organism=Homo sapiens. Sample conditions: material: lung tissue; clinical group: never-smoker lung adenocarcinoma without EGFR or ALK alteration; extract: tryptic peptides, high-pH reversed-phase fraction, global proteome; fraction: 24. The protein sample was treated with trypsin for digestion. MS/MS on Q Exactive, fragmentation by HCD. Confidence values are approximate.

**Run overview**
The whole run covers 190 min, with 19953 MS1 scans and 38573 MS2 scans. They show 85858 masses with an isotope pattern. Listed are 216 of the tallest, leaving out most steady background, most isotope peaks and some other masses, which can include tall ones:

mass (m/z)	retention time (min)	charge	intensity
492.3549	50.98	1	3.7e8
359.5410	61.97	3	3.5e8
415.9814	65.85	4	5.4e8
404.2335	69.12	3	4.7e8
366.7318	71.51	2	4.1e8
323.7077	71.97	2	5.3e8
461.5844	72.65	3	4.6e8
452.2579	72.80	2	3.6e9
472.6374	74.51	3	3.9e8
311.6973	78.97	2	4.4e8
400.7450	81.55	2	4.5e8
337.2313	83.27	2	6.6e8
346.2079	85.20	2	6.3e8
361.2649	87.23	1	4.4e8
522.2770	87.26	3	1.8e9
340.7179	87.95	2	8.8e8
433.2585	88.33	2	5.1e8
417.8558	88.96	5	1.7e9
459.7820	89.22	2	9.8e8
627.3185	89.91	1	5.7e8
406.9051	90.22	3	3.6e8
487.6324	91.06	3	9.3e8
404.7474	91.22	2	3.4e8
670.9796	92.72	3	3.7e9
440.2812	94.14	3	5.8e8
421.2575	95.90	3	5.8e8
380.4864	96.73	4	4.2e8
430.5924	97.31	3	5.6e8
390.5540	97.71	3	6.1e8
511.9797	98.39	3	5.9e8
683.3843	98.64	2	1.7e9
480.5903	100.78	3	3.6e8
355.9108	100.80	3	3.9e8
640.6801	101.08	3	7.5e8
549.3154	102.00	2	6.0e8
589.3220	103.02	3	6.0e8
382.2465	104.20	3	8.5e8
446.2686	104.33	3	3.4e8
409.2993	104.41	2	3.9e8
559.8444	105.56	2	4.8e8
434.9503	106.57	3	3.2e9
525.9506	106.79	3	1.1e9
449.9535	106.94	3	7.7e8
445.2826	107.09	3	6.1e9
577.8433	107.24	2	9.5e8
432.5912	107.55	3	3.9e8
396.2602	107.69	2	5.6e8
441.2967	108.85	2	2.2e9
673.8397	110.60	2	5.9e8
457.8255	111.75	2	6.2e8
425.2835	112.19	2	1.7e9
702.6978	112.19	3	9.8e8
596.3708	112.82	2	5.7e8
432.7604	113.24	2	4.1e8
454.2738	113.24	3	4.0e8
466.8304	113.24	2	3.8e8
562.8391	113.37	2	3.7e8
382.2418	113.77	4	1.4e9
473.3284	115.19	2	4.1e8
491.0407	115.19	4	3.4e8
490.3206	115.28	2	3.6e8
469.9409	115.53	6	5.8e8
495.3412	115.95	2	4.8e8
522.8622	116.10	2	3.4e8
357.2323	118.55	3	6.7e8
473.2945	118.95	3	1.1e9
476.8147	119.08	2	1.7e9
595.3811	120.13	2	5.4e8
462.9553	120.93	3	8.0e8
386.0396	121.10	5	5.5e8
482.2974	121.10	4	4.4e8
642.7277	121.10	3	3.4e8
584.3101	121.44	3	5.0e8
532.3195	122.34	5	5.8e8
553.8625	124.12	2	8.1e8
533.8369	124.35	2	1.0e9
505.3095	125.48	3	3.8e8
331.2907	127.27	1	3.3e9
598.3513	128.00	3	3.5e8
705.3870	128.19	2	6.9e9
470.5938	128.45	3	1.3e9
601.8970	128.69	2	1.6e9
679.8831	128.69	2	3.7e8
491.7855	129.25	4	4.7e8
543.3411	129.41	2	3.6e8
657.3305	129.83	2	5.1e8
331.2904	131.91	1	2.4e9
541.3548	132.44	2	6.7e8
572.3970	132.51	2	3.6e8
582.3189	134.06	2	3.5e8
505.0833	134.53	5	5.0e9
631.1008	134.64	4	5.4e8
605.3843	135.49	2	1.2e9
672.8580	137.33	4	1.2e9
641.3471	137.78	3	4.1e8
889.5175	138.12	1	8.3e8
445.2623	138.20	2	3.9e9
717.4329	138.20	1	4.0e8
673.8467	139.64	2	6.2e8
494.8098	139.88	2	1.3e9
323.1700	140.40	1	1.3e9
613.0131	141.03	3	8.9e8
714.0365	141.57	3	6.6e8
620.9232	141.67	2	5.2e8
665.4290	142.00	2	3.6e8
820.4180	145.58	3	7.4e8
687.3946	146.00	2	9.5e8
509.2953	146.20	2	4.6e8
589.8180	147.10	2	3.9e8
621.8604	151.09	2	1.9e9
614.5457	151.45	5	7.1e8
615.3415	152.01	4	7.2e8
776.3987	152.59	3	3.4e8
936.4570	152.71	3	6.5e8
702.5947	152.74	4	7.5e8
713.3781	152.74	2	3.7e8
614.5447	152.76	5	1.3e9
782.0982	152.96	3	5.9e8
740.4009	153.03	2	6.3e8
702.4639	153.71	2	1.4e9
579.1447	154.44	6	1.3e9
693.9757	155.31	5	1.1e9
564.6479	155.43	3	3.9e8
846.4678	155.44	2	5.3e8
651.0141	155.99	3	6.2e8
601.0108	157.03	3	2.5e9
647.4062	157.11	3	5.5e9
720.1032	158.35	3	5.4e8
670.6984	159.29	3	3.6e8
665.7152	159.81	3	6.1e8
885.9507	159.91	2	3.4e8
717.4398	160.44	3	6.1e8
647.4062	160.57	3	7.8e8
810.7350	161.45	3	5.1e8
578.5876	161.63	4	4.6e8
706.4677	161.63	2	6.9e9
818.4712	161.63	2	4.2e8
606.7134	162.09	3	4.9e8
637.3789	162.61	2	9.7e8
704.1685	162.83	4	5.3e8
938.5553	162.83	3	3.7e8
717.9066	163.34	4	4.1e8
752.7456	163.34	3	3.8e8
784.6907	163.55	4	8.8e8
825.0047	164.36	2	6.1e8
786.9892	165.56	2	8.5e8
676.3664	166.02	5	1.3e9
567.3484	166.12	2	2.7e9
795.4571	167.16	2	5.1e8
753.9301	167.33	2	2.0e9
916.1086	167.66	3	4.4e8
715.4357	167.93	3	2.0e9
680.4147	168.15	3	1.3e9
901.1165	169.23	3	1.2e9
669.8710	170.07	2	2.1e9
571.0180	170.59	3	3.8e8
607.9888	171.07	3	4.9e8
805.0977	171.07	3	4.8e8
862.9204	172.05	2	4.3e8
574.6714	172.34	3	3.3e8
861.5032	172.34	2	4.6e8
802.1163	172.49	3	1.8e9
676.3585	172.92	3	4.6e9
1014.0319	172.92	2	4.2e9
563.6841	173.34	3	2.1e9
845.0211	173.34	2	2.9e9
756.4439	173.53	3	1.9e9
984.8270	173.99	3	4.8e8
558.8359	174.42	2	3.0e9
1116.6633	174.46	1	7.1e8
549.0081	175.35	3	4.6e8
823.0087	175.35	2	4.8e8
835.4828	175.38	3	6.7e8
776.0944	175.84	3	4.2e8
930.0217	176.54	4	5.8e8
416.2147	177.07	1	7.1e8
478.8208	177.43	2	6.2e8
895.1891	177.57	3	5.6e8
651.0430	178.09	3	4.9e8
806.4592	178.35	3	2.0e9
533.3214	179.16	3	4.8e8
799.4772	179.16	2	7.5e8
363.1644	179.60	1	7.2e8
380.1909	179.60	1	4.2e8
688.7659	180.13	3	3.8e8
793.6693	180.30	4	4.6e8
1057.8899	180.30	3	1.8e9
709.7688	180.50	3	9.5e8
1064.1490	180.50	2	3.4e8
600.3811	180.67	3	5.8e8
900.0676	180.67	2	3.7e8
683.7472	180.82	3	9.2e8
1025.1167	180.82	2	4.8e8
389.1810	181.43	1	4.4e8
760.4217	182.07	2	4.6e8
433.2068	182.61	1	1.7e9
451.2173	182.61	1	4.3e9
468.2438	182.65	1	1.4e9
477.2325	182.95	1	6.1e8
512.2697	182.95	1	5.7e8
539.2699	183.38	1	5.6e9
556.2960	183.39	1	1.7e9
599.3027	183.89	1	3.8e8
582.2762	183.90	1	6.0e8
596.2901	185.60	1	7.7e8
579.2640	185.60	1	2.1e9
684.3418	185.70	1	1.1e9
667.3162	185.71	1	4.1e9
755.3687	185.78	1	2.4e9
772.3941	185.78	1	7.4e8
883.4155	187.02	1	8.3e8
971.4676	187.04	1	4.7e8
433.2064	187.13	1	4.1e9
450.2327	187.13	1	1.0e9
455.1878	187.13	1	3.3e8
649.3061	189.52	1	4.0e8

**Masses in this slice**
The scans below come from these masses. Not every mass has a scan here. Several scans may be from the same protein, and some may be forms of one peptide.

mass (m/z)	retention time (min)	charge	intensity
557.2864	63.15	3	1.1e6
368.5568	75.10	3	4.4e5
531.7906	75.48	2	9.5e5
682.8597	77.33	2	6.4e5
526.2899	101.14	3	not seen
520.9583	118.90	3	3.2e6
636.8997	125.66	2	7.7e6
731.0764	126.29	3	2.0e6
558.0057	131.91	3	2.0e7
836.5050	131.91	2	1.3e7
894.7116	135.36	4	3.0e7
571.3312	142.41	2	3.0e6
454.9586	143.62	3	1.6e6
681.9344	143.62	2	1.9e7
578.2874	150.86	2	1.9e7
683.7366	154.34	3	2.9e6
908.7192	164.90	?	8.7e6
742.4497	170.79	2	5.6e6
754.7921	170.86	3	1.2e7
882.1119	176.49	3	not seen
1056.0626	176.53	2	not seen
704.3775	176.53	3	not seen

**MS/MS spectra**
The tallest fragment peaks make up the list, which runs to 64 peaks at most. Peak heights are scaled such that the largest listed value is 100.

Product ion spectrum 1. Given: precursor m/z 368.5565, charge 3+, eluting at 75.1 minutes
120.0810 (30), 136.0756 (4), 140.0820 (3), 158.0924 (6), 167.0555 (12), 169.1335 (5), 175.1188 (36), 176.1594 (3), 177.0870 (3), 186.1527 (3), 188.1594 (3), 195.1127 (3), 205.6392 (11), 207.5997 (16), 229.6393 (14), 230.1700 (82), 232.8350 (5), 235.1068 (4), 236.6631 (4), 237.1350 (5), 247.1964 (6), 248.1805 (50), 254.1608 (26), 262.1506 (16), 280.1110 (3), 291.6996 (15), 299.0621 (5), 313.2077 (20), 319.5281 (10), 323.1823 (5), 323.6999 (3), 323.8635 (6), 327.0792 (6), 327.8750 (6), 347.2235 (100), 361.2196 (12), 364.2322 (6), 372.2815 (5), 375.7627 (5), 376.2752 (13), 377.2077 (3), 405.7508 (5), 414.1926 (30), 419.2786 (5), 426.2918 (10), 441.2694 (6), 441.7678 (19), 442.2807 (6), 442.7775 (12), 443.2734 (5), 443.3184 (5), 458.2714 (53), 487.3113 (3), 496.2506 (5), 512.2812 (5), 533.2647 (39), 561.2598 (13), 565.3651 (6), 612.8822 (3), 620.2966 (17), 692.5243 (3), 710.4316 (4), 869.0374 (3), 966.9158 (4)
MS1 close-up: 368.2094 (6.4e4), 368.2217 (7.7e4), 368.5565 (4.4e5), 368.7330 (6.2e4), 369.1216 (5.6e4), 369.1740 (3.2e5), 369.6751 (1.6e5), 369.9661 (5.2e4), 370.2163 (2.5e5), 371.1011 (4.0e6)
Peaks accounted for:
m/z 175.1188: y1 +R
m/z 262.1506: y2 +S
m/z 361.2196: y3 +V
m/z 458.2714: y4 +P
m/z 229.6393: y4²⁺
m/z 364.2322: y6²⁺ +LR
m/z 377.2077: b1 +[+229.1629]-M[+15.9949]
m/z 323.6999: b3²⁺ +LR
m/z 158.0924: y1-NH3
m/z 710.4316: y6-NH3
m/z 426.2918: b2-CH4SO
m/z 347.2235: precursor-CH4SO³⁺
m/z 230.1700: intact tag
Interpretation: [+229.1629]-M[+15.9949]LRPVSR - 0.98

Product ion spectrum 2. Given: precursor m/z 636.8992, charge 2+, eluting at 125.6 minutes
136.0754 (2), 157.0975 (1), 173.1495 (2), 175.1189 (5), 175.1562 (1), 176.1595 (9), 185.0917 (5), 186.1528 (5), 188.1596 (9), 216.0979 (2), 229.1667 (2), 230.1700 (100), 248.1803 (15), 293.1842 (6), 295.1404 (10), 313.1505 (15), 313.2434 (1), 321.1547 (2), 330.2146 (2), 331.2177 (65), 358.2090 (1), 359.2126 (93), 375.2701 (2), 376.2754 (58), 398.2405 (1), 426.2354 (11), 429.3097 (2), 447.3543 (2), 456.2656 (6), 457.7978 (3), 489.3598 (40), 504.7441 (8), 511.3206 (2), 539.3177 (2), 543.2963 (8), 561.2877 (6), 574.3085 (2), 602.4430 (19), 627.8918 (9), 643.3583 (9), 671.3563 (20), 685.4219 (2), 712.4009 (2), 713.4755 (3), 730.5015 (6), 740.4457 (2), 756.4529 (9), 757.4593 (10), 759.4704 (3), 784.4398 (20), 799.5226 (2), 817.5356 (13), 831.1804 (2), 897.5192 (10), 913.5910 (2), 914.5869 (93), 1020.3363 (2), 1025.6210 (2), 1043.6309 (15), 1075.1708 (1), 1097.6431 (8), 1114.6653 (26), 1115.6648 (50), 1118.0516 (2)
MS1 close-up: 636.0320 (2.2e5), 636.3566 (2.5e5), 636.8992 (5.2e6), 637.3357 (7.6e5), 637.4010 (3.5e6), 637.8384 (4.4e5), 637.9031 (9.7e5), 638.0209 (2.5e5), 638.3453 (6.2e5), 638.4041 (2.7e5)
Peaks accounted for:
m/z 376.2754: y1 +K[+229.1629]
m/z 489.3598: y2 +L
m/z 602.4430: y3 +L
m/z 730.5015: y4 +Q
m/z 817.5356: y5 +S
m/z 914.5869: y6 +P
m/z 457.7978: y6²⁺
m/z 359.2126: b1 +[+229.1629]-E
m/z 456.2656: b2 +P
m/z 543.2963: b3 +S
m/z 671.3563: b4 +Q
m/z 784.4398: b5 +L
m/z 897.5192: b6 +L
m/z 713.4755: y4-NH3
m/z 799.5226: y5-H2O
m/z 331.2177: a1
m/z 643.3583: a4
m/z 627.8918: precursor-H2O²⁺
m/z 157.0975: int PS-CO
m/z 185.0917: int PS
m/z 216.0979: int SQ
m/z 295.1404: int PSQ-H2O
m/z 313.1505: int PSQ
m/z 426.2354: int PSQL
m/z 539.3177: int PSQLL
m/z 230.1700: intact tag
Interpretation: [+229.1629]-EPSQLLK[+229.1629] - 0.99

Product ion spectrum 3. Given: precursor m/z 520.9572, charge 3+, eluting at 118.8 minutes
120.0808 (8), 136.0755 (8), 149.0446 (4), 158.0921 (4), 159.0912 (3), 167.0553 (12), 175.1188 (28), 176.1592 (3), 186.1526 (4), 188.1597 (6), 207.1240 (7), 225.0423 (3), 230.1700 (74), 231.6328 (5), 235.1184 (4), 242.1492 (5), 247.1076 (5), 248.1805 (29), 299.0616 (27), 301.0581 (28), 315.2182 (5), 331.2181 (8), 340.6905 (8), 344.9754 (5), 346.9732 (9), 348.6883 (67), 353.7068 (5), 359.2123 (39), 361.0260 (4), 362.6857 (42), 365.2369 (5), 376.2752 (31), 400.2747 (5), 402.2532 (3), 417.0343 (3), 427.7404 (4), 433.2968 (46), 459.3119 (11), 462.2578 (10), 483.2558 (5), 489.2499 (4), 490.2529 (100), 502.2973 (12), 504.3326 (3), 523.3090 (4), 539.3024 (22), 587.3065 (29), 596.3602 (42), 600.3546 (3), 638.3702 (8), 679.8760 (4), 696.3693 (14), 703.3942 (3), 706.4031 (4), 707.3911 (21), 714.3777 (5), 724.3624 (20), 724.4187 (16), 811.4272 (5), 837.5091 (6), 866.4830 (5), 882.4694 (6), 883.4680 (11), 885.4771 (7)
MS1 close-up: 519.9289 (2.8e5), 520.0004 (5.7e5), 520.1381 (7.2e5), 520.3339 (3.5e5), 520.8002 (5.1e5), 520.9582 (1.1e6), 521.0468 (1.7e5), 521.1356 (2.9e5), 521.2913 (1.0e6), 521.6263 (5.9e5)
Peaks accounted for:
m/z 376.2752: y1 +K[+229.1629]
m/z 433.2968: y2 +G
m/z 596.3602: y3 +Y
m/z 724.4187: y4 +Q
m/z 837.5091: y5 +L
m/z 359.2123: b1 +[+229.1629]-E
m/z 490.2529: b2 +M
m/z 587.3065: b3 +P
m/z 724.3624: b4 +H
m/z 362.6857: b4²⁺
m/z 483.2558: b6²⁺ +LQ
m/z 706.4031: y4-H2O
m/z 707.3911: y4-NH3
m/z 331.2181: a1
m/z 462.2578: a2
m/z 696.3693: a4
m/z 207.1240: int PH-CO
m/z 235.1184: int PH
m/z 242.1492: int LQ
m/z 136.0755: imm. Y
m/z 230.1700: intact tag
Interpretation: [+229.1629]-EMPHLQYGK[+229.1629] - 0.99

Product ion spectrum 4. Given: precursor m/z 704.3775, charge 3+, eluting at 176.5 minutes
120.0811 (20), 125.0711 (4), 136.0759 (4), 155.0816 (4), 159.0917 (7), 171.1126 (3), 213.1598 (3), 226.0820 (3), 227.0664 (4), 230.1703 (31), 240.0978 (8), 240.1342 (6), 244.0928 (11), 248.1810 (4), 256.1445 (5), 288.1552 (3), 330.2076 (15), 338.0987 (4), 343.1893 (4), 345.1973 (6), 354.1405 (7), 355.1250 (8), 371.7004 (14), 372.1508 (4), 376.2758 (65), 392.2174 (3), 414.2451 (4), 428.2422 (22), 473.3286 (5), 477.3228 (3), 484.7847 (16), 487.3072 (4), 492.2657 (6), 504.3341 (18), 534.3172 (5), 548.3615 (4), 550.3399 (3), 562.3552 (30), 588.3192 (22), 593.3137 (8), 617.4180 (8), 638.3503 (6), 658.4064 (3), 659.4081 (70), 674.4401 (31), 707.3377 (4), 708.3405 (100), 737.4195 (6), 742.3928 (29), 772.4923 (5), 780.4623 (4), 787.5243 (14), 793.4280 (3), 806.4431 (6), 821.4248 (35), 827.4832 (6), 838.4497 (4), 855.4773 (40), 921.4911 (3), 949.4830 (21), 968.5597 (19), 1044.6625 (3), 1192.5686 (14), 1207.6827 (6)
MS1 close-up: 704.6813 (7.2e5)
Peaks accounted for:
m/z 376.2758: y1 +K[+229.1629]
m/z 562.3552: y2 +W
m/z 659.4081: y3 +P
m/z 330.2076: y3²⁺
m/z 772.4923: y4 +L
m/z 345.1973: b1 +[+229.1629]-D
m/z 492.2657: b2 +F
m/z 593.3137: b3 +T
m/z 708.3405: b4 +D
m/z 821.4248: b5 +I
m/z 949.4830: b6 +Q
m/z 1192.5686: b8 +QD
m/z 793.4280: a5
m/z 921.4911: a6
m/z 244.0928: int QD
m/z 372.1508: int QQD
m/z 120.0811: imm. F
m/z 159.0917: imm. W
m/z 230.1703: intact tag
Interpretation: [+229.1629]-DFTDIQQDFLPWK[+229.1629] - 0.99

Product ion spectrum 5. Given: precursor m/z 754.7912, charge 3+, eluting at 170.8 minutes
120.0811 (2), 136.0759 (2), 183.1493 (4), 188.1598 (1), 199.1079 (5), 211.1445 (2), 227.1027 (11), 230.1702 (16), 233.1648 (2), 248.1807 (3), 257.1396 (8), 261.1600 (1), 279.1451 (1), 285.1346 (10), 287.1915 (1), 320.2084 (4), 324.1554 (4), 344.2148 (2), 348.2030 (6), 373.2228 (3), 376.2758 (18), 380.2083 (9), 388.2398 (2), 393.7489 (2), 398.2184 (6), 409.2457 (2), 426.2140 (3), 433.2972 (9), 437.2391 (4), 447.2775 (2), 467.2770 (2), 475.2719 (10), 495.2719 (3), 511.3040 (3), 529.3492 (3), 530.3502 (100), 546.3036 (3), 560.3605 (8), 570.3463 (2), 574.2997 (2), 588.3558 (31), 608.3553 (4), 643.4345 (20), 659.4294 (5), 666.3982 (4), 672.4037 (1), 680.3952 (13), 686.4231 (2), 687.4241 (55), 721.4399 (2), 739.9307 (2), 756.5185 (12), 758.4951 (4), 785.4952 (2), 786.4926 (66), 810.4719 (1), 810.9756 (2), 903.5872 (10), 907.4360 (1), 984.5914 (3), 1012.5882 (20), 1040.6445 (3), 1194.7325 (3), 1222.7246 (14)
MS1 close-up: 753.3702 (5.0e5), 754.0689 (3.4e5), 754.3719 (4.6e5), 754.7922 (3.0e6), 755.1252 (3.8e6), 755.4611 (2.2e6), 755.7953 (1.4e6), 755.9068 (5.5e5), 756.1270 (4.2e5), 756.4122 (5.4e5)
Peaks accounted for:
m/z 376.2758: y1 +K[+229.1629]
m/z 433.2972: y2 +G
m/z 530.3502: y3 +P
m/z 643.4345: y4 +L
m/z 756.5185: y5 +L
m/z 903.5872: y6 +F
m/z 1040.6445: y7 +H
m/z 287.1915: b1 +[+229.1629]-G
m/z 388.2398: b2 +T
m/z 475.2719: b3 +S
m/z 588.3558: b4 +I
m/z 687.4241: b5 +V
m/z 786.4926: b6 +V
m/z 1012.5882: b8 +PE
m/z 1222.7246: b10 +PL
m/z 680.3952: b11²⁺ +H
m/z 810.4719: b13²⁺ +FL
m/z 570.3463: b4-H2O
m/z 447.2775: a3
m/z 560.3605: a4
m/z 659.4294: a5
m/z 758.4951: a6
m/z 984.5914: a8
m/z 1194.7325: a10
m/z 183.1493: int PL-CO
m/z 199.1079: int PE-CO
m/z 211.1445: int PL
m/z 227.1027: int PE
m/z 233.1648: int FL-CO
m/z 257.1396: int HF-CO
m/z 261.1600: int FL
m/z 285.1346: int HF
m/z 324.1554: int PEP
m/z 348.2030: int PLH
m/z 398.2184: int LHF
m/z 437.2391: int PEPL
m/z 495.2719: int PLHF
m/z 511.3040: int LHFL
m/z 574.2997: int PEPLH
m/z 608.3553: int PLHFL
m/z 721.4399: int PLHFLL
m/z 120.0811: imm. F
m/z 230.1702: intact tag
m/z 810.9756: b13²⁺ 13C
Interpretation: [+229.1629]-GTSIVVPEPLHFLLPGK[+229.1629] - 0.99

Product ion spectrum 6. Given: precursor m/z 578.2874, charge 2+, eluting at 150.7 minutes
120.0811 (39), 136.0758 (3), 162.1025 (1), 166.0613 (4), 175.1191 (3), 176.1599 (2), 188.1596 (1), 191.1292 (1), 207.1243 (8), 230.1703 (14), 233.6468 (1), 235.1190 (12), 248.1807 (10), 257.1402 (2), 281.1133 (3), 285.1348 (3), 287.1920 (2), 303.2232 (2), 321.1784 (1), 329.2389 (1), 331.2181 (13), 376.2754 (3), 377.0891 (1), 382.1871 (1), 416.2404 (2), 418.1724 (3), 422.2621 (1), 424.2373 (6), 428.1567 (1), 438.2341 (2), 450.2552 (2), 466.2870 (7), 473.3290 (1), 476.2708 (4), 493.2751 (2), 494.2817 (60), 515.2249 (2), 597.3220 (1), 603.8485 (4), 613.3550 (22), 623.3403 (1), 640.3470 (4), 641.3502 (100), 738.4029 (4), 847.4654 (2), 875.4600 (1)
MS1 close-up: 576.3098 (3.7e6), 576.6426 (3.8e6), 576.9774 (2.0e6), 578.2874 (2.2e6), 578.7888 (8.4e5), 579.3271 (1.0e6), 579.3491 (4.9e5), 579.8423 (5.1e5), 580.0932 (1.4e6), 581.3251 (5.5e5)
Peaks accounted for:
m/z 281.1133: y2 +FD
m/z 418.1724: y3 +H
m/z 515.2249: y4 +P
m/z 331.2181: b1 +[+229.1629]-T
m/z 494.2817: b2 +Y
m/z 641.3502: b3 +F
m/z 738.4029: b4 +P
m/z 875.4600: b5 +H
m/z 438.2341: b5²⁺
m/z 476.2708: b2-H2O
m/z 623.3403: b3-H2O
m/z 303.2232: a1
m/z 466.2870: a2
m/z 613.3550: a3
m/z 847.4654: a5
m/z 207.1243: int PH-CO
m/z 235.1190: int PH
m/z 257.1402: int HF-CO
m/z 285.1348: int HF
m/z 382.1871: int FPH
m/z 120.0811: imm. F
m/z 136.0758: imm. Y
m/z 230.1703: intact tag
Interpretation: [+229.1629]-TYFPHFD - 0.95

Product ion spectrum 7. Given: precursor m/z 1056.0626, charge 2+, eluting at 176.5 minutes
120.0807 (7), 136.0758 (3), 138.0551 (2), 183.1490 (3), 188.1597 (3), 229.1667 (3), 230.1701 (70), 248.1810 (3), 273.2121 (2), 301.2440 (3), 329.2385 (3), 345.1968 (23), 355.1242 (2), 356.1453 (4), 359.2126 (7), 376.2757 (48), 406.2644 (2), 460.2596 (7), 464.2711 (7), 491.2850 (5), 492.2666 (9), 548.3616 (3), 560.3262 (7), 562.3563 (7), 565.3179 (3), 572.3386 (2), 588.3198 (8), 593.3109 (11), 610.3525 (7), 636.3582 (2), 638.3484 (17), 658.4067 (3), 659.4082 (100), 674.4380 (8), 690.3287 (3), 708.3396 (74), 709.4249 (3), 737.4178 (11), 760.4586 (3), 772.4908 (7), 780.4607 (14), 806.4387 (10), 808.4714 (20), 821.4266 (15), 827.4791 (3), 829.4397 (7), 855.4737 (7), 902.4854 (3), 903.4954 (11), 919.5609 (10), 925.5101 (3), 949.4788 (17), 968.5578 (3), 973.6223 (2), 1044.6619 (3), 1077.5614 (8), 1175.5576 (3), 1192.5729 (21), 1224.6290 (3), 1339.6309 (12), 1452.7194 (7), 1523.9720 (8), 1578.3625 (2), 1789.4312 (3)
Same neutral mass as scan 4, in a different charge state and at about the same time. Recurring here: that scan's b4, b5, b6, b8, y1, y2, y3 and y4.
Peaks accounted for:
m/z 376.2757: y1 +K[+229.1629]
m/z 562.3563: y2 +W
m/z 659.4082: y3 +P
m/z 772.4908: y4 +L
m/z 919.5609: y5 +F
m/z 345.1968: b1 +[+229.1629]-D
m/z 492.2666: b2 +F
m/z 593.3109: b3 +T
m/z 708.3396: b4 +D
m/z 821.4266: b5 +I
m/z 949.4788: b6 +Q
m/z 1192.5729: b8 +QD
m/z 1339.6309: b9 +F
m/z 1452.7194: b10 +L
m/z 690.3287: b4-H2O
m/z 1175.5576: b8-NH3
m/z 464.2711: a2
m/z 565.3179: a3
m/z 120.0807: imm. F
m/z 230.1701: intact tag
Interpretation: [+229.1629]-DFTDIQQDFLPWK[+229.1629] - 0.99

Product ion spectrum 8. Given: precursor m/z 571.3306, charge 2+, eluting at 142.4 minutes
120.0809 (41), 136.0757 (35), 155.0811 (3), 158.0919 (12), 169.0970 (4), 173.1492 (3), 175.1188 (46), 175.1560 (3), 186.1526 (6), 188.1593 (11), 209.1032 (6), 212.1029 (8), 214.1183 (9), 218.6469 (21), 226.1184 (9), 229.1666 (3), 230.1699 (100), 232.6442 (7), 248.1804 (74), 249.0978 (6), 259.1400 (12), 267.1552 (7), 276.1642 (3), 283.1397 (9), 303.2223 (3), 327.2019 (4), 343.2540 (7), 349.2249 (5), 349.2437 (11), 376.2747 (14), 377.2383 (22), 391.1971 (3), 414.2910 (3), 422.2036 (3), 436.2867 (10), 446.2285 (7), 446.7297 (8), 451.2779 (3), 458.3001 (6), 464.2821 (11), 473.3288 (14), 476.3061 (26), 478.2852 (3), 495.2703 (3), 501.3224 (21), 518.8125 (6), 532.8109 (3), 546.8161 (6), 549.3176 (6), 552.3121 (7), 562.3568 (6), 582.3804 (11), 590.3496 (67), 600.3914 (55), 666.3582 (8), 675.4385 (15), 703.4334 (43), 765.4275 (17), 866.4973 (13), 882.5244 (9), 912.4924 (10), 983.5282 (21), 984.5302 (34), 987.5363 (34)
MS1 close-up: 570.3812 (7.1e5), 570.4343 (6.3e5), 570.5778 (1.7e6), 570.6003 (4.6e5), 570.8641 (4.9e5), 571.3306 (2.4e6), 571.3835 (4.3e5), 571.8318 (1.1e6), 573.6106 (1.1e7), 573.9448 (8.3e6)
Peaks accounted for:
m/z 175.1188: y1 +R
m/z 276.1642: y2 +T
m/z 552.3121: y4 +LY
m/z 666.3582: y5 +N
m/z 765.4275: y6 +V
m/z 377.2383: b1 +[+229.1629]-F
m/z 476.3061: b2 +V
m/z 590.3496: b3 +N
m/z 703.4334: b4 +L
m/z 866.4973: b5 +Y
m/z 158.0919: y1-NH3
m/z 259.1400: y2-NH3
m/z 422.2036: y3-NH3
m/z 458.3001: b2-H2O
m/z 349.2437: a1
m/z 562.3568: a3
m/z 675.4385: a4
m/z 327.2019: int VNL
m/z 391.1971: int NLY
m/z 120.0809: imm. F
m/z 136.0757: imm. Y
m/z 230.1699: intact tag
Interpretation: [+229.1629]-FVNLYTR - 0.99

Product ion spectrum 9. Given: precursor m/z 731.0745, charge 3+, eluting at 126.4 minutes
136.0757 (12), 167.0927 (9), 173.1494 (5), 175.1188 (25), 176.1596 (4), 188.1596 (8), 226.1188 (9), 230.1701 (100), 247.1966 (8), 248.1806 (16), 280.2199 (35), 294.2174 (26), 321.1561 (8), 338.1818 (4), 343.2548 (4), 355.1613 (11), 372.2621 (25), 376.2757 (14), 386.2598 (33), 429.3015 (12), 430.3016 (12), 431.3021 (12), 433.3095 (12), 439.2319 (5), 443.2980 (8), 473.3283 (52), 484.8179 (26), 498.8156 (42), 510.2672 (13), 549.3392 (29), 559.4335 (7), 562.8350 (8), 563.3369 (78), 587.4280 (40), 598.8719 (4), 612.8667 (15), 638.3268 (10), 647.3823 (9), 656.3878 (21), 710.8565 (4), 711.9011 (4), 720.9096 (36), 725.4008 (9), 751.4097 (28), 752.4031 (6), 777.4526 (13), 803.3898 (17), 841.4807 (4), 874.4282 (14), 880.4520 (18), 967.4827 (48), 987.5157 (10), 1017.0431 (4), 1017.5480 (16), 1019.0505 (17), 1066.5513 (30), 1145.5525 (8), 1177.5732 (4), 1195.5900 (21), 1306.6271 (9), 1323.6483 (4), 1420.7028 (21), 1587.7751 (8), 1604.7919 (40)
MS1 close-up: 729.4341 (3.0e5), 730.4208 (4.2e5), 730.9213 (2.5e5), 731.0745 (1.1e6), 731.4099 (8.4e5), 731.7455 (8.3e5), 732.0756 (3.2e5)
Peaks accounted for:
m/z 175.1188: y1 +R
m/z 338.1818: y2 +Y
m/z 439.2319: y3 +T
m/z 510.2672: y4 +A
m/z 638.3268: y5 +Q
m/z 751.4097: y6 +L
m/z 880.4520: y7 +E
m/z 967.4827: y8 +S
m/z 1066.5513: y9 +V
m/z 1195.5900: y10 +E
m/z 1323.6483: y11 +Q
m/z 1420.7028: y12 +P
m/z 710.8565: y12²⁺
m/z 1604.7919: y14 +PS
m/z 587.4280: b1 +[+229.1629]-K[+229.1629]
m/z 294.2174: b1²⁺
m/z 386.2598: b3²⁺ +PS
m/z 498.8156: b5²⁺ +PQ
m/z 563.3369: b6²⁺ +E
m/z 612.8667: b7²⁺ +V
m/z 656.3878: b8²⁺ +S
m/z 720.9096: b9²⁺ +E
m/z 777.4526: b10²⁺ +L
m/z 841.4807: b11²⁺ +Q
m/z 321.1561: y2-NH3
m/z 1306.6271: y11-NH3
m/z 1587.7751: y14-NH3
m/z 647.3823: b8-H2O²⁺
m/z 711.9011: b9-H2O²⁺
m/z 559.4335: a1
m/z 725.4008: precursor-NH3³⁺
m/z 226.1188: int PQ
m/z 355.1613: int PQE
m/z 136.0757: imm. Y
m/z 230.1701: intact tag
Interpretation: [+229.1629]-K[+229.1629]PSPQEVSELQATYR - 0.99

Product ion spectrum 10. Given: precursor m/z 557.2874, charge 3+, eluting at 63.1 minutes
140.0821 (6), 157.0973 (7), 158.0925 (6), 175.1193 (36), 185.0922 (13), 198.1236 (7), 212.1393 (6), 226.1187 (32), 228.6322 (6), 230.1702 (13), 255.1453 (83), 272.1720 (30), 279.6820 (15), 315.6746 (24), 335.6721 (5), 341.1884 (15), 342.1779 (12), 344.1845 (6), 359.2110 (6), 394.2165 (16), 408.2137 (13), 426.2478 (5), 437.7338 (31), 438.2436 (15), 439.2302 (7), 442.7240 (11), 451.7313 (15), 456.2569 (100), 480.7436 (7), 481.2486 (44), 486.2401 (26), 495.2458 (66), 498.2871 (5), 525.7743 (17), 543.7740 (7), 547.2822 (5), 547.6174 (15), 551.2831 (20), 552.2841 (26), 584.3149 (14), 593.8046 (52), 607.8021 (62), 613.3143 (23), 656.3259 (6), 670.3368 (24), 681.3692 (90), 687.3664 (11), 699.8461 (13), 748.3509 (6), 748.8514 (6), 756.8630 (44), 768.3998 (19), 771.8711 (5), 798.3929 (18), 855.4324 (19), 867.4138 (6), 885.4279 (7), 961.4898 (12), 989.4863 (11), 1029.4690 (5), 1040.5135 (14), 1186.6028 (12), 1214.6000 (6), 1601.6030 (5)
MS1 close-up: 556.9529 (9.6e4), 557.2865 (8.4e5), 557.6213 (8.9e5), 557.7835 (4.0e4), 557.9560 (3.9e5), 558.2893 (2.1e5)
Peaks accounted for:
m/z 175.1193: y1 +R
m/z 272.1720: y2 +P
m/z 456.2569: y4 +PS
m/z 228.6322: y4²⁺
m/z 584.3149: y5 +Q
m/z 681.3692: y6 +P
m/z 341.1884: y6²⁺
m/z 768.3998: y7 +S
m/z 855.4324: y8 +S
m/z 1040.5135: y10 +GQ
m/z 359.2110: b1 +[+229.1629]-E
m/z 315.6746: b3²⁺ +RD
m/z 687.3664: b4 +G
m/z 344.1845: b4²⁺
m/z 408.2137: b5²⁺ +Q
m/z 451.7313: b6²⁺ +S
m/z 989.4863: b7 +S
m/z 495.2458: b7²⁺
m/z 543.7740: b8²⁺ +P
m/z 1214.6000: b9 +Q
m/z 607.8021: b9²⁺
m/z 656.3259: b10²⁺ +P
m/z 699.8461: b11²⁺ +S
m/z 158.0925: y1-NH3
m/z 255.1453: y2-NH3
m/z 342.1779: y3-NH3
m/z 438.2436: y4-H2O
m/z 439.2302: y4-NH3
m/z 498.2871: b2-NH3
m/z 613.3143: b3-NH3
m/z 670.3368: b4-NH3
m/z 335.6721: b4-NH3²⁺
m/z 798.3929: b5-NH3
m/z 885.4279: b6-NH3
m/z 442.7240: b6-H2O²⁺
m/z 486.2401: b7-H2O²⁺
m/z 961.4898: a7
m/z 1186.6028: a9
m/z 551.2831: precursor-H2O³⁺
m/z 157.0973: int SP-CO
m/z 185.0922: int SP
m/z 198.1236: int PQ-CO
m/z 226.1187: int PQ
m/z 230.1702: intact tag
Interpretation: [+229.1629]-ERDGQSSPQPSPR - 0.99

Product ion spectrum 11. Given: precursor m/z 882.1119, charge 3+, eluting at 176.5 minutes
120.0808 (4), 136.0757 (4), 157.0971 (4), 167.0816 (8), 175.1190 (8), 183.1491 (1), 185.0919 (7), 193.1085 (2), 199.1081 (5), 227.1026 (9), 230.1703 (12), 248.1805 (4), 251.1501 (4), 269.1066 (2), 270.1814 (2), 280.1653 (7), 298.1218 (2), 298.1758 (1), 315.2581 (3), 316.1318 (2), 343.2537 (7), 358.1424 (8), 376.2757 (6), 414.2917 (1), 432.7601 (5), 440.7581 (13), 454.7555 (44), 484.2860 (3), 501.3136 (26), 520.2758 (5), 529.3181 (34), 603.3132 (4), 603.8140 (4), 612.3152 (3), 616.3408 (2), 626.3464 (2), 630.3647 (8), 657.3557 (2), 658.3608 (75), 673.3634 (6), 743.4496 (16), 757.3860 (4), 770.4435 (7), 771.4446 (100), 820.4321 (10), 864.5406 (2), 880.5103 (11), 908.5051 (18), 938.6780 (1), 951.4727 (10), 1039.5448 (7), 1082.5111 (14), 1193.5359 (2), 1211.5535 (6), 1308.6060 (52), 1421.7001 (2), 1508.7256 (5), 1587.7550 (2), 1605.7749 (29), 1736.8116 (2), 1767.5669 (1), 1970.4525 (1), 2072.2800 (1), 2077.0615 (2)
Peaks accounted for:
m/z 175.1190: y1 +R
m/z 501.3136: y4 +NVL
m/z 616.3408: y5 +D
m/z 673.3634: y6 +G
m/z 820.4321: y7 +F
m/z 951.4727: y8 +M
m/z 1082.5111: y9 +M
m/z 1211.5535: y10 +E
m/z 1308.6060: y11 +P
m/z 1421.7001: y12 +L
m/z 1508.7256: y13 +S
m/z 1605.7749: y14 +P
m/z 1736.8116: y15 +M
m/z 343.2537: b1 +[+229.1629]-L
m/z 414.2917: b2 +A
m/z 529.3181: b3 +D
m/z 658.3608: b4 +E
m/z 771.4446: b5 +L
m/z 908.5051: b6 +H
m/z 454.7555: b6²⁺
m/z 1039.5448: b7 +M
m/z 520.2758: b7²⁺
m/z 612.3152: b9²⁺ +PS
m/z 484.2860: y4-NH3
m/z 1193.5359: y10-H2O
m/z 1587.7550: y14-H2O
m/z 603.3132: b9-H2O²⁺
m/z 315.2581: a1
m/z 630.3647: a4
m/z 743.4496: a5
m/z 880.5103: a6
m/z 157.0971: int PS-CO
m/z 167.0816: int PS-H2O
m/z 185.0919: int PS
m/z 199.1081: int PE-CO
m/z 227.1026: int PE
m/z 251.1501: int LH
m/z 269.1066: int HM
m/z 280.1653: int PSL-H2O
m/z 298.1218: int MPS-H2O
m/z 298.1758: int PSL
m/z 316.1318: int MPS
m/z 358.1424: int PEM
m/z 120.0808: imm. F
m/z 230.1703: intact tag
m/z 603.8140: b9-H2O²⁺ 13C
Interpretation: [+229.1629]-LADELHMPSLPEMMFGDNVLR - 0.99

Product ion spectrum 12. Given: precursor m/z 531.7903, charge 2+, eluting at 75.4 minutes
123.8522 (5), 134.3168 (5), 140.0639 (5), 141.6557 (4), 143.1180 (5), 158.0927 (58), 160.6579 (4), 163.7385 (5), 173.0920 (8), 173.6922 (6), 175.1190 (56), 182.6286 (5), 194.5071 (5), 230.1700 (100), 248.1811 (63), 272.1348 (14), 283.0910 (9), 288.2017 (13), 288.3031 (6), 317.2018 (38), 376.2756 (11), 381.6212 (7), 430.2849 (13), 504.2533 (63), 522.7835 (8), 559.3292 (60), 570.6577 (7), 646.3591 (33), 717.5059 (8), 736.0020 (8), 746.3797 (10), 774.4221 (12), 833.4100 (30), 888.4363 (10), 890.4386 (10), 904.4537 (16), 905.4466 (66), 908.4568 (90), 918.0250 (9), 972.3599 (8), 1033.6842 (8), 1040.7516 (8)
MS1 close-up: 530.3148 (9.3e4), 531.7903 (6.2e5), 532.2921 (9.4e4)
Peaks accounted for:
m/z 175.1190: y1 +R
m/z 504.2533: y5
m/z 746.3797: y7 +LE
m/z 317.2018: b1 +[+229.1629]-S
m/z 430.2849: b2 +L
m/z 559.3292: b3 +E
m/z 646.3591: b4 +S
m/z 774.4221: b5 +Q
m/z 158.0927: y1-NH3
m/z 272.1348: y3-NH3
m/z 522.7835: precursor-H2O²⁺
m/z 230.1700: intact tag
Interpretation: [+229.1629]-SLESQGGR - 0.95

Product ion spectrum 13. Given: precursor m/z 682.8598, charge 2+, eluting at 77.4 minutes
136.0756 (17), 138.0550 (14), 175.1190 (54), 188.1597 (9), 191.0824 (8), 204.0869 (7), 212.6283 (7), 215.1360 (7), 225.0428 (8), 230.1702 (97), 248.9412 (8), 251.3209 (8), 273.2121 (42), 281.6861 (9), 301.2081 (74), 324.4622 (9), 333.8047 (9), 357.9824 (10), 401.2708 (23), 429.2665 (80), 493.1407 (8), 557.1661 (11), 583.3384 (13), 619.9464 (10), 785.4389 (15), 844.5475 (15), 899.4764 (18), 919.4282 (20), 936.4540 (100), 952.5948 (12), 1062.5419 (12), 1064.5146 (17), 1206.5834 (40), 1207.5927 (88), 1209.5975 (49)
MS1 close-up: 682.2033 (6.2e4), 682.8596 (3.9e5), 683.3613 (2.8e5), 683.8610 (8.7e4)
Peaks accounted for:
m/z 175.1190: y1 +R
m/z 936.4540: y8
m/z 1064.5146: y9 +Q
m/z 301.2081: b1 +[+229.1629]-A
m/z 429.2665: b2 +Q
m/z 583.3384: b4 +PG
m/z 785.4389: b6 +TT
m/z 899.4764: b7 +N
m/z 1062.5419: b8 +Y
m/z 919.4282: y8-NH3
m/z 273.2121: a1
m/z 401.2708: a2
m/z 136.0756: imm. Y
m/z 230.1702: intact tag
Interpretation: [+229.1629]-AQPGTTNYQR - 0.99

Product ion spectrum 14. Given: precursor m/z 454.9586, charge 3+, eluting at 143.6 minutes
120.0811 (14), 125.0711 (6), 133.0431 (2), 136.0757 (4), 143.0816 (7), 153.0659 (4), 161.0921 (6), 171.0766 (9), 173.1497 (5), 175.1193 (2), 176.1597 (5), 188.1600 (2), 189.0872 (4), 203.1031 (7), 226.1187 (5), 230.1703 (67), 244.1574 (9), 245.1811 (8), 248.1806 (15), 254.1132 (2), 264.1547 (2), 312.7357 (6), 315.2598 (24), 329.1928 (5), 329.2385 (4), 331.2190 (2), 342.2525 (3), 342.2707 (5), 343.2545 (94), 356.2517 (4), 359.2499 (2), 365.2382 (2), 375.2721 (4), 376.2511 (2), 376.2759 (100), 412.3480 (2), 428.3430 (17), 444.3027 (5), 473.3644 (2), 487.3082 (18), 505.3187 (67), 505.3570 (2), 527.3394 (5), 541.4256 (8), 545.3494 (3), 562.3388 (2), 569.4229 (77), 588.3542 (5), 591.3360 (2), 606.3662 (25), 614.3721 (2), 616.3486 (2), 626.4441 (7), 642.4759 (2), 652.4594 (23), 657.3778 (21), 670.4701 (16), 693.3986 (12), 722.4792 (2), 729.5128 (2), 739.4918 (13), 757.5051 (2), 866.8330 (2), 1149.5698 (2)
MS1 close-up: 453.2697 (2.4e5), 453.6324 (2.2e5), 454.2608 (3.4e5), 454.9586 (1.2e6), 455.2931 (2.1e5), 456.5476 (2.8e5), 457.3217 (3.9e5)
Peaks accounted for:
m/z 376.2759: y1 +K[+229.1629]
m/z 505.3187: y2 +E
m/z 606.3662: y3 +T
m/z 693.3986: y4 +S
m/z 343.2545: b1 +[+229.1629]-L
m/z 569.4229: b3 +LL
m/z 670.4701: b4 +T
m/z 757.5051: b5 +S
m/z 359.2499: y1-NH3
m/z 487.3082: y2-H2O
m/z 244.1574: y2-H2O²⁺
m/z 588.3542: y3-H2O
m/z 652.4594: b4-H2O
m/z 739.4918: b5-H2O
m/z 315.2598: a1
m/z 428.3430: a2
m/z 541.4256: a3
m/z 642.4759: a4
m/z 729.5128: a5
m/z 161.0921: int TS-CO
m/z 171.0766: int TS-H2O
m/z 189.0872: int TS
m/z 230.1703: intact tag
Interpretation: [+229.1629]-LLLTSTEK[+229.1629] - 0.99

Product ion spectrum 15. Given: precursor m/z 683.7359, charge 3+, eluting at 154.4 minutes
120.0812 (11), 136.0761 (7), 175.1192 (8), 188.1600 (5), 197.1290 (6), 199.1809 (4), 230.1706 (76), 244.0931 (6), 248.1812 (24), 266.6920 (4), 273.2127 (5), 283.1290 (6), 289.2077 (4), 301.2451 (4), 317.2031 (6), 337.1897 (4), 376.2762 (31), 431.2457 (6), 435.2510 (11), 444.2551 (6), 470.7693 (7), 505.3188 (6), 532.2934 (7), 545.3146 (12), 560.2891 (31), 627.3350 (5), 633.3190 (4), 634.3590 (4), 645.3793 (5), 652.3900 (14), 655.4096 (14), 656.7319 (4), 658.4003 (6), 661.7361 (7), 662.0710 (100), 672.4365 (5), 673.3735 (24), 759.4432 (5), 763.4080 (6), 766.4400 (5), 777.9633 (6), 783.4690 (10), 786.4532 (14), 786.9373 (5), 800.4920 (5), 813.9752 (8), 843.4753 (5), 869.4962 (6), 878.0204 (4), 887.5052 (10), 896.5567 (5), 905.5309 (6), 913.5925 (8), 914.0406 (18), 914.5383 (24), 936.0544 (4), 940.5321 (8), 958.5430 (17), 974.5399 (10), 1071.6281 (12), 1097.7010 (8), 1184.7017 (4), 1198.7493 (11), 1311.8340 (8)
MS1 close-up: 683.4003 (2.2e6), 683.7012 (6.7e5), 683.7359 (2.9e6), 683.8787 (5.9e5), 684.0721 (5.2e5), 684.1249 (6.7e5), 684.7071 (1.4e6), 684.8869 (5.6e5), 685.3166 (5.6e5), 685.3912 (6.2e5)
Peaks accounted for:
m/z 376.2762: y1 +K[+229.1629]
m/z 266.6920: y2²⁺ +R
m/z 317.2031: b1 +[+229.1629]-S
m/z 431.2457: b2 +N
m/z 560.2891: b3 +E
m/z 673.3735: b4 +I
m/z 786.4532: b5 +L
m/z 887.5052: b6 +T
m/z 958.5430: b7 +A
m/z 1071.6281: b8 +I
m/z 1184.7017: b9 +I
m/z 672.4365: y4-CH4SO
m/z 800.4920: y5-CH4SO
m/z 1097.7010: y8-CH4SO
m/z 1198.7493: y9-CH4SO
m/z 1311.8340: y10-CH4SO
m/z 869.4962: b6-H2O
m/z 940.5321: b7-H2O
m/z 289.2077: a1
m/z 532.2934: a3
m/z 645.3793: a4
m/z 662.0710: precursor-CH4SO³⁺
m/z 230.1706: intact tag
Interpretation: [+229.1629]-SNEILTAIIQGM[+15.9949]RK[+229.1629] via the M+1 peak - 0.99

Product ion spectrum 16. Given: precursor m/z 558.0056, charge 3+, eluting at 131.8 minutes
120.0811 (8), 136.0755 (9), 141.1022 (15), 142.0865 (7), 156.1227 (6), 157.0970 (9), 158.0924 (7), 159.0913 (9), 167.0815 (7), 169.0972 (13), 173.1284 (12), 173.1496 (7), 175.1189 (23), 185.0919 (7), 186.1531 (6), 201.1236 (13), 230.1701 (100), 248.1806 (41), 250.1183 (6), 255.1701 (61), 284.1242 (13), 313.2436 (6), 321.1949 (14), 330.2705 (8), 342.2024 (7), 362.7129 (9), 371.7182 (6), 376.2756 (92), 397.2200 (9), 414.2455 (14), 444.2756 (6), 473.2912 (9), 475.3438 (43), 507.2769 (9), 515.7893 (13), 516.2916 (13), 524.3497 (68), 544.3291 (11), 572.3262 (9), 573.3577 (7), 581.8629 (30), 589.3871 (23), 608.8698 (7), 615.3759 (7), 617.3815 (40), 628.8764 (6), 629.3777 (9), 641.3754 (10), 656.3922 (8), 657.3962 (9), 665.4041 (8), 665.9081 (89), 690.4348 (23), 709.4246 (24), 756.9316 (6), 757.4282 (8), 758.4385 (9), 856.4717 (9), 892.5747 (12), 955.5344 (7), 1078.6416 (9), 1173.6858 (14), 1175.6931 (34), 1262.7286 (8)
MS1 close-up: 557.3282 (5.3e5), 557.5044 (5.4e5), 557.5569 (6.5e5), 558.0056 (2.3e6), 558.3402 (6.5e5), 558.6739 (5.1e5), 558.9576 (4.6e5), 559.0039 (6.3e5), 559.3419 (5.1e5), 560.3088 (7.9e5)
Peaks accounted for:
m/z 376.2756: y1 +K[+229.1629]
m/z 475.3438: y2 +V
m/z 589.3871: y3 +N
m/z 690.4348: y4 +T
m/z 524.3497: y5²⁺ +K[+229.1629]
m/z 581.8629: y6²⁺ +D
m/z 617.3815: y7²⁺ +A
m/z 665.9081: y8²⁺ +P
m/z 444.2756: y8³⁺
m/z 709.4246: y9²⁺ +S
m/z 142.0865: b1 +[+42.0106]-V
m/z 255.1701: b2 +L
m/z 342.2024: b3 +S
m/z 608.8698: y7-NH3²⁺
m/z 657.3962: y8-NH3²⁺
m/z 141.1022: int PA-CO
m/z 157.0970: int SP-CO
m/z 167.0815: int SP-H2O
m/z 169.0972: int PA
m/z 173.1284: int LS-CO
m/z 185.0919: int SP
m/z 201.1236: int LS
m/z 284.1242: int PAD
m/z 473.2912: int DK[+229.1629]
m/z 544.3291: int ADK[+229.1629]
m/z 573.3577: int K[+229.1629]TN
m/z 856.4717: int PADK[+229.1629]TN
m/z 230.1701: intact tag
Interpretation: [+42.0106]-VLSPADK[+229.1629]TNVK[+229.1629] - 0.99

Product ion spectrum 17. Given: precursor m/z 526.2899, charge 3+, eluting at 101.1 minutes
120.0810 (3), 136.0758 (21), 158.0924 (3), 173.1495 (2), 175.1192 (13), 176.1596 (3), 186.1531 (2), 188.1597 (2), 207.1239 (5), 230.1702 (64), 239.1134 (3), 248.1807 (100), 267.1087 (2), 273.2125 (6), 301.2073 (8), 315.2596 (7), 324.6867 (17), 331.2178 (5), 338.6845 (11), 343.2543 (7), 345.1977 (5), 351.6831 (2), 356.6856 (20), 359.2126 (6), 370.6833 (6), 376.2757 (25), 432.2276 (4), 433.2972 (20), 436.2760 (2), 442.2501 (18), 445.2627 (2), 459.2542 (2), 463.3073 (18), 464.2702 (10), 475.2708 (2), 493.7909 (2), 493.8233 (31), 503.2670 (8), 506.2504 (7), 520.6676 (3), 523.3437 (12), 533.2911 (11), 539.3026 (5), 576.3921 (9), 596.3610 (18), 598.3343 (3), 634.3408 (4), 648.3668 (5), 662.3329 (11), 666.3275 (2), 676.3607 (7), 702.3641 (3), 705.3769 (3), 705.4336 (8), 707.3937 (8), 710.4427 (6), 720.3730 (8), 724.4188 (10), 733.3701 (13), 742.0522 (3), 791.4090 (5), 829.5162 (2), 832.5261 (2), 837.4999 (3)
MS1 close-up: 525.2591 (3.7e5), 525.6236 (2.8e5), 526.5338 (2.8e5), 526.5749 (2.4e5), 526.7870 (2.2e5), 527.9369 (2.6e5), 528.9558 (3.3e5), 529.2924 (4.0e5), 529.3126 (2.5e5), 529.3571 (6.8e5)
Against scan 3, the neutral mass is about 16.00 Da heavier. The peaks in common include that scan's b1, y1, y2, y3, y4 and y5. Moved by the same mass, divided by the ion's charge: that scan's b2 to 506.2504, b4²⁺ to 370.6833.
Peaks accounted for:
m/z 376.2757: y1 +K[+229.1629]
m/z 433.2972: y2 +G
m/z 596.3610: y3 +Y
m/z 724.4188: y4 +Q
m/z 837.4999: y5 +L
m/z 359.2126: b1 +[+229.1629]-E
m/z 506.2504: b2 +M[+15.9949]
m/z 370.6833: b4²⁺ +PH
m/z 707.3937: y4-NH3
m/z 442.2501: b2-CH4SO
m/z 539.3026: b3-CH4SO
m/z 676.3607: b4-CH4SO
m/z 331.2178: a1
m/z 136.0758: imm. Y
m/z 230.1702: intact tag
Interpretation: [+229.1629]-EM[+15.9949]PHLQYGK[+229.1629] - 0.99

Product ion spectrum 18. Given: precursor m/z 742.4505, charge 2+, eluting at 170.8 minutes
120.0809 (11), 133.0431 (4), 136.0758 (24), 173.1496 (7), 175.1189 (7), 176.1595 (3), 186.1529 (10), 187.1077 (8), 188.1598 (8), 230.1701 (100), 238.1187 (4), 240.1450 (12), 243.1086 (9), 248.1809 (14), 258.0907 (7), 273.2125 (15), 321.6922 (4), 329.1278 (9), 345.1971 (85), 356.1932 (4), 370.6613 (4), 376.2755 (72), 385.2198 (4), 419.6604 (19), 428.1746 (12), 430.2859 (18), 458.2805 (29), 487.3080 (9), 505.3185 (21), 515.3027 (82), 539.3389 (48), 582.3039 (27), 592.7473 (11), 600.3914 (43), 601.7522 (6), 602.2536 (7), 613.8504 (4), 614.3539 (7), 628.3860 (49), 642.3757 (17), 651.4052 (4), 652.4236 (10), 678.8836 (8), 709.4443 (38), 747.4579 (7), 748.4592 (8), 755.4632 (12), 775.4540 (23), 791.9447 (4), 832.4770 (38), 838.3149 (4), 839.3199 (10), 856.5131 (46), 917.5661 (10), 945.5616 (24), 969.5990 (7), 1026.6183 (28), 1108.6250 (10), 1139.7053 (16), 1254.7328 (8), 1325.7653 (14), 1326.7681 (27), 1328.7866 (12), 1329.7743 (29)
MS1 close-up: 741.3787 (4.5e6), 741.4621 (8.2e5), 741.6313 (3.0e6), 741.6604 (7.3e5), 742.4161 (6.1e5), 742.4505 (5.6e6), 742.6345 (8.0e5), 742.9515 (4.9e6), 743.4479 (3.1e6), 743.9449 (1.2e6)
Peaks accounted for:
m/z 376.2755: y1 +K[+229.1629]
m/z 539.3389: y2 +Y
m/z 652.4236: y3 +L
m/z 709.4443: y4 +G
m/z 856.5131: y5 +F
m/z 969.5990: y6 +I
m/z 1026.6183: y7 +G
m/z 1139.7053: y8 +L
m/z 345.1971: b1 +[+229.1629]-D
m/z 458.2805: b2 +L
m/z 515.3027: b3 +G
m/z 628.3860: b4 +I
m/z 775.4540: b5 +F
m/z 832.4770: b6 +G
m/z 945.5616: b7 +L
m/z 1108.6250: b8 +Y
m/z 430.2859: a2
m/z 487.3080: a3
m/z 600.3914: a4
m/z 747.4579: a5
m/z 917.5661: a7
m/z 120.0809: imm. F
m/z 136.0758: imm. Y
m/z 230.1701: intact tag
Interpretation: [+229.1629]-DLGIFGLYK[+229.1629] - 0.99

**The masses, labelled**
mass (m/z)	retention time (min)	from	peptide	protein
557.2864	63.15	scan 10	[+229.1629]-ERDGQSSPQPSPR	CARMIL1
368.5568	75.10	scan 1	[+229.1629]-M[+15.9949]LRPVSR	CARMIL1
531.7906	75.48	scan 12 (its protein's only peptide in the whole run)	[+229.1629]-SLESQGGR	CWF19L2 (rests on one peptide)
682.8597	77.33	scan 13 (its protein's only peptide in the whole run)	[+229.1629]-AQPGTTNYQR	MUC16 (rests on one peptide)
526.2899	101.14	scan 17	[+229.1629]-EM[+15.9949]PHLQYGK[+229.1629]	COL8A1
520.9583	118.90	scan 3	[+229.1629]-EMPHLQYGK[+229.1629]	COL8A1
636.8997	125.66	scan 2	[+229.1629]-EPSQLLK[+229.1629]	JUP (or a close relative)
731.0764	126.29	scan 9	[+229.1629]-K[+229.1629]PSPQEVSELQATYR	TRIP4
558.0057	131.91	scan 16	[+42.0106]-VLSPADK[+229.1629]TNVK[+229.1629]	HBA1 (or a close relative)
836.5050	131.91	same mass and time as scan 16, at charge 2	[+42.0106]-VLSPADK[+229.1629]TNVK[+229.1629]	HBA1 (or a close relative)
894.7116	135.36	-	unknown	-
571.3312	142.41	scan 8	[+229.1629]-FVNLYTR	TRIP4
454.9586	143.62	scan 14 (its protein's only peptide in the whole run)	[+229.1629]-LLLTSTEK[+229.1629]	TRMT10C (rests on one peptide)
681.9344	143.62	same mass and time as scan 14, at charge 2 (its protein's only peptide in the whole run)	[+229.1629]-LLLTSTEK[+229.1629]	TRMT10C (rests on one peptide)
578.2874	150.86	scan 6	[+229.1629]-TYFPHFD	HBA1 (or a close relative)
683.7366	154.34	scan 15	[+229.1629]-SNEILTAIIQGM[+15.9949]RK[+229.1629] via the M+1 peak	KPNB1
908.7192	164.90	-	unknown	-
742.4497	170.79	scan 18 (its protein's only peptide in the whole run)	[+229.1629]-DLGIFGLYK[+229.1629]	SLC25A12 (rests on one peptide)
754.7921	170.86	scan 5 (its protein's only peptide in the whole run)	[+229.1629]-GTSIVVPEPLHFLLPGK[+229.1629]	UFSP2 (rests on one peptide)
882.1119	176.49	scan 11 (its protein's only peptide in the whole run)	[+229.1629]-LADELHMPSLPEMMFGDNVLR	TIPRL (rests on one peptide)
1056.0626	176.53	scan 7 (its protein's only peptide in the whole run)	[+229.1629]-DFTDIQQDFLPWK[+229.1629]	MTA1 (rests on one peptide)
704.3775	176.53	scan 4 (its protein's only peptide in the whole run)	[+229.1629]-DFTDIQQDFLPWK[+229.1629]	MTA1 (rests on one peptide)

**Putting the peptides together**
- Scans 1 and 10: 2 peptides of F-actin-uncapping protein LRRC16A (CARMIL1, Q5VZK9). These scans cover residues 928-934 and 1309-1321 of its 1371 residues.
- Scans 6 and 16: 2 peptides of Hemoglobin subunit alpha (HBA1, P69905). These scans cover residues 2-12 and 42-48 of its 142 residues. 1 of the peptides could also come from a close relative.
- Scans 8 and 9: 2 peptides of Activating signal cointegrator 1 (TRIP4, Q15650). These scans cover residues 149-155 and 475-489 of its 581 residues.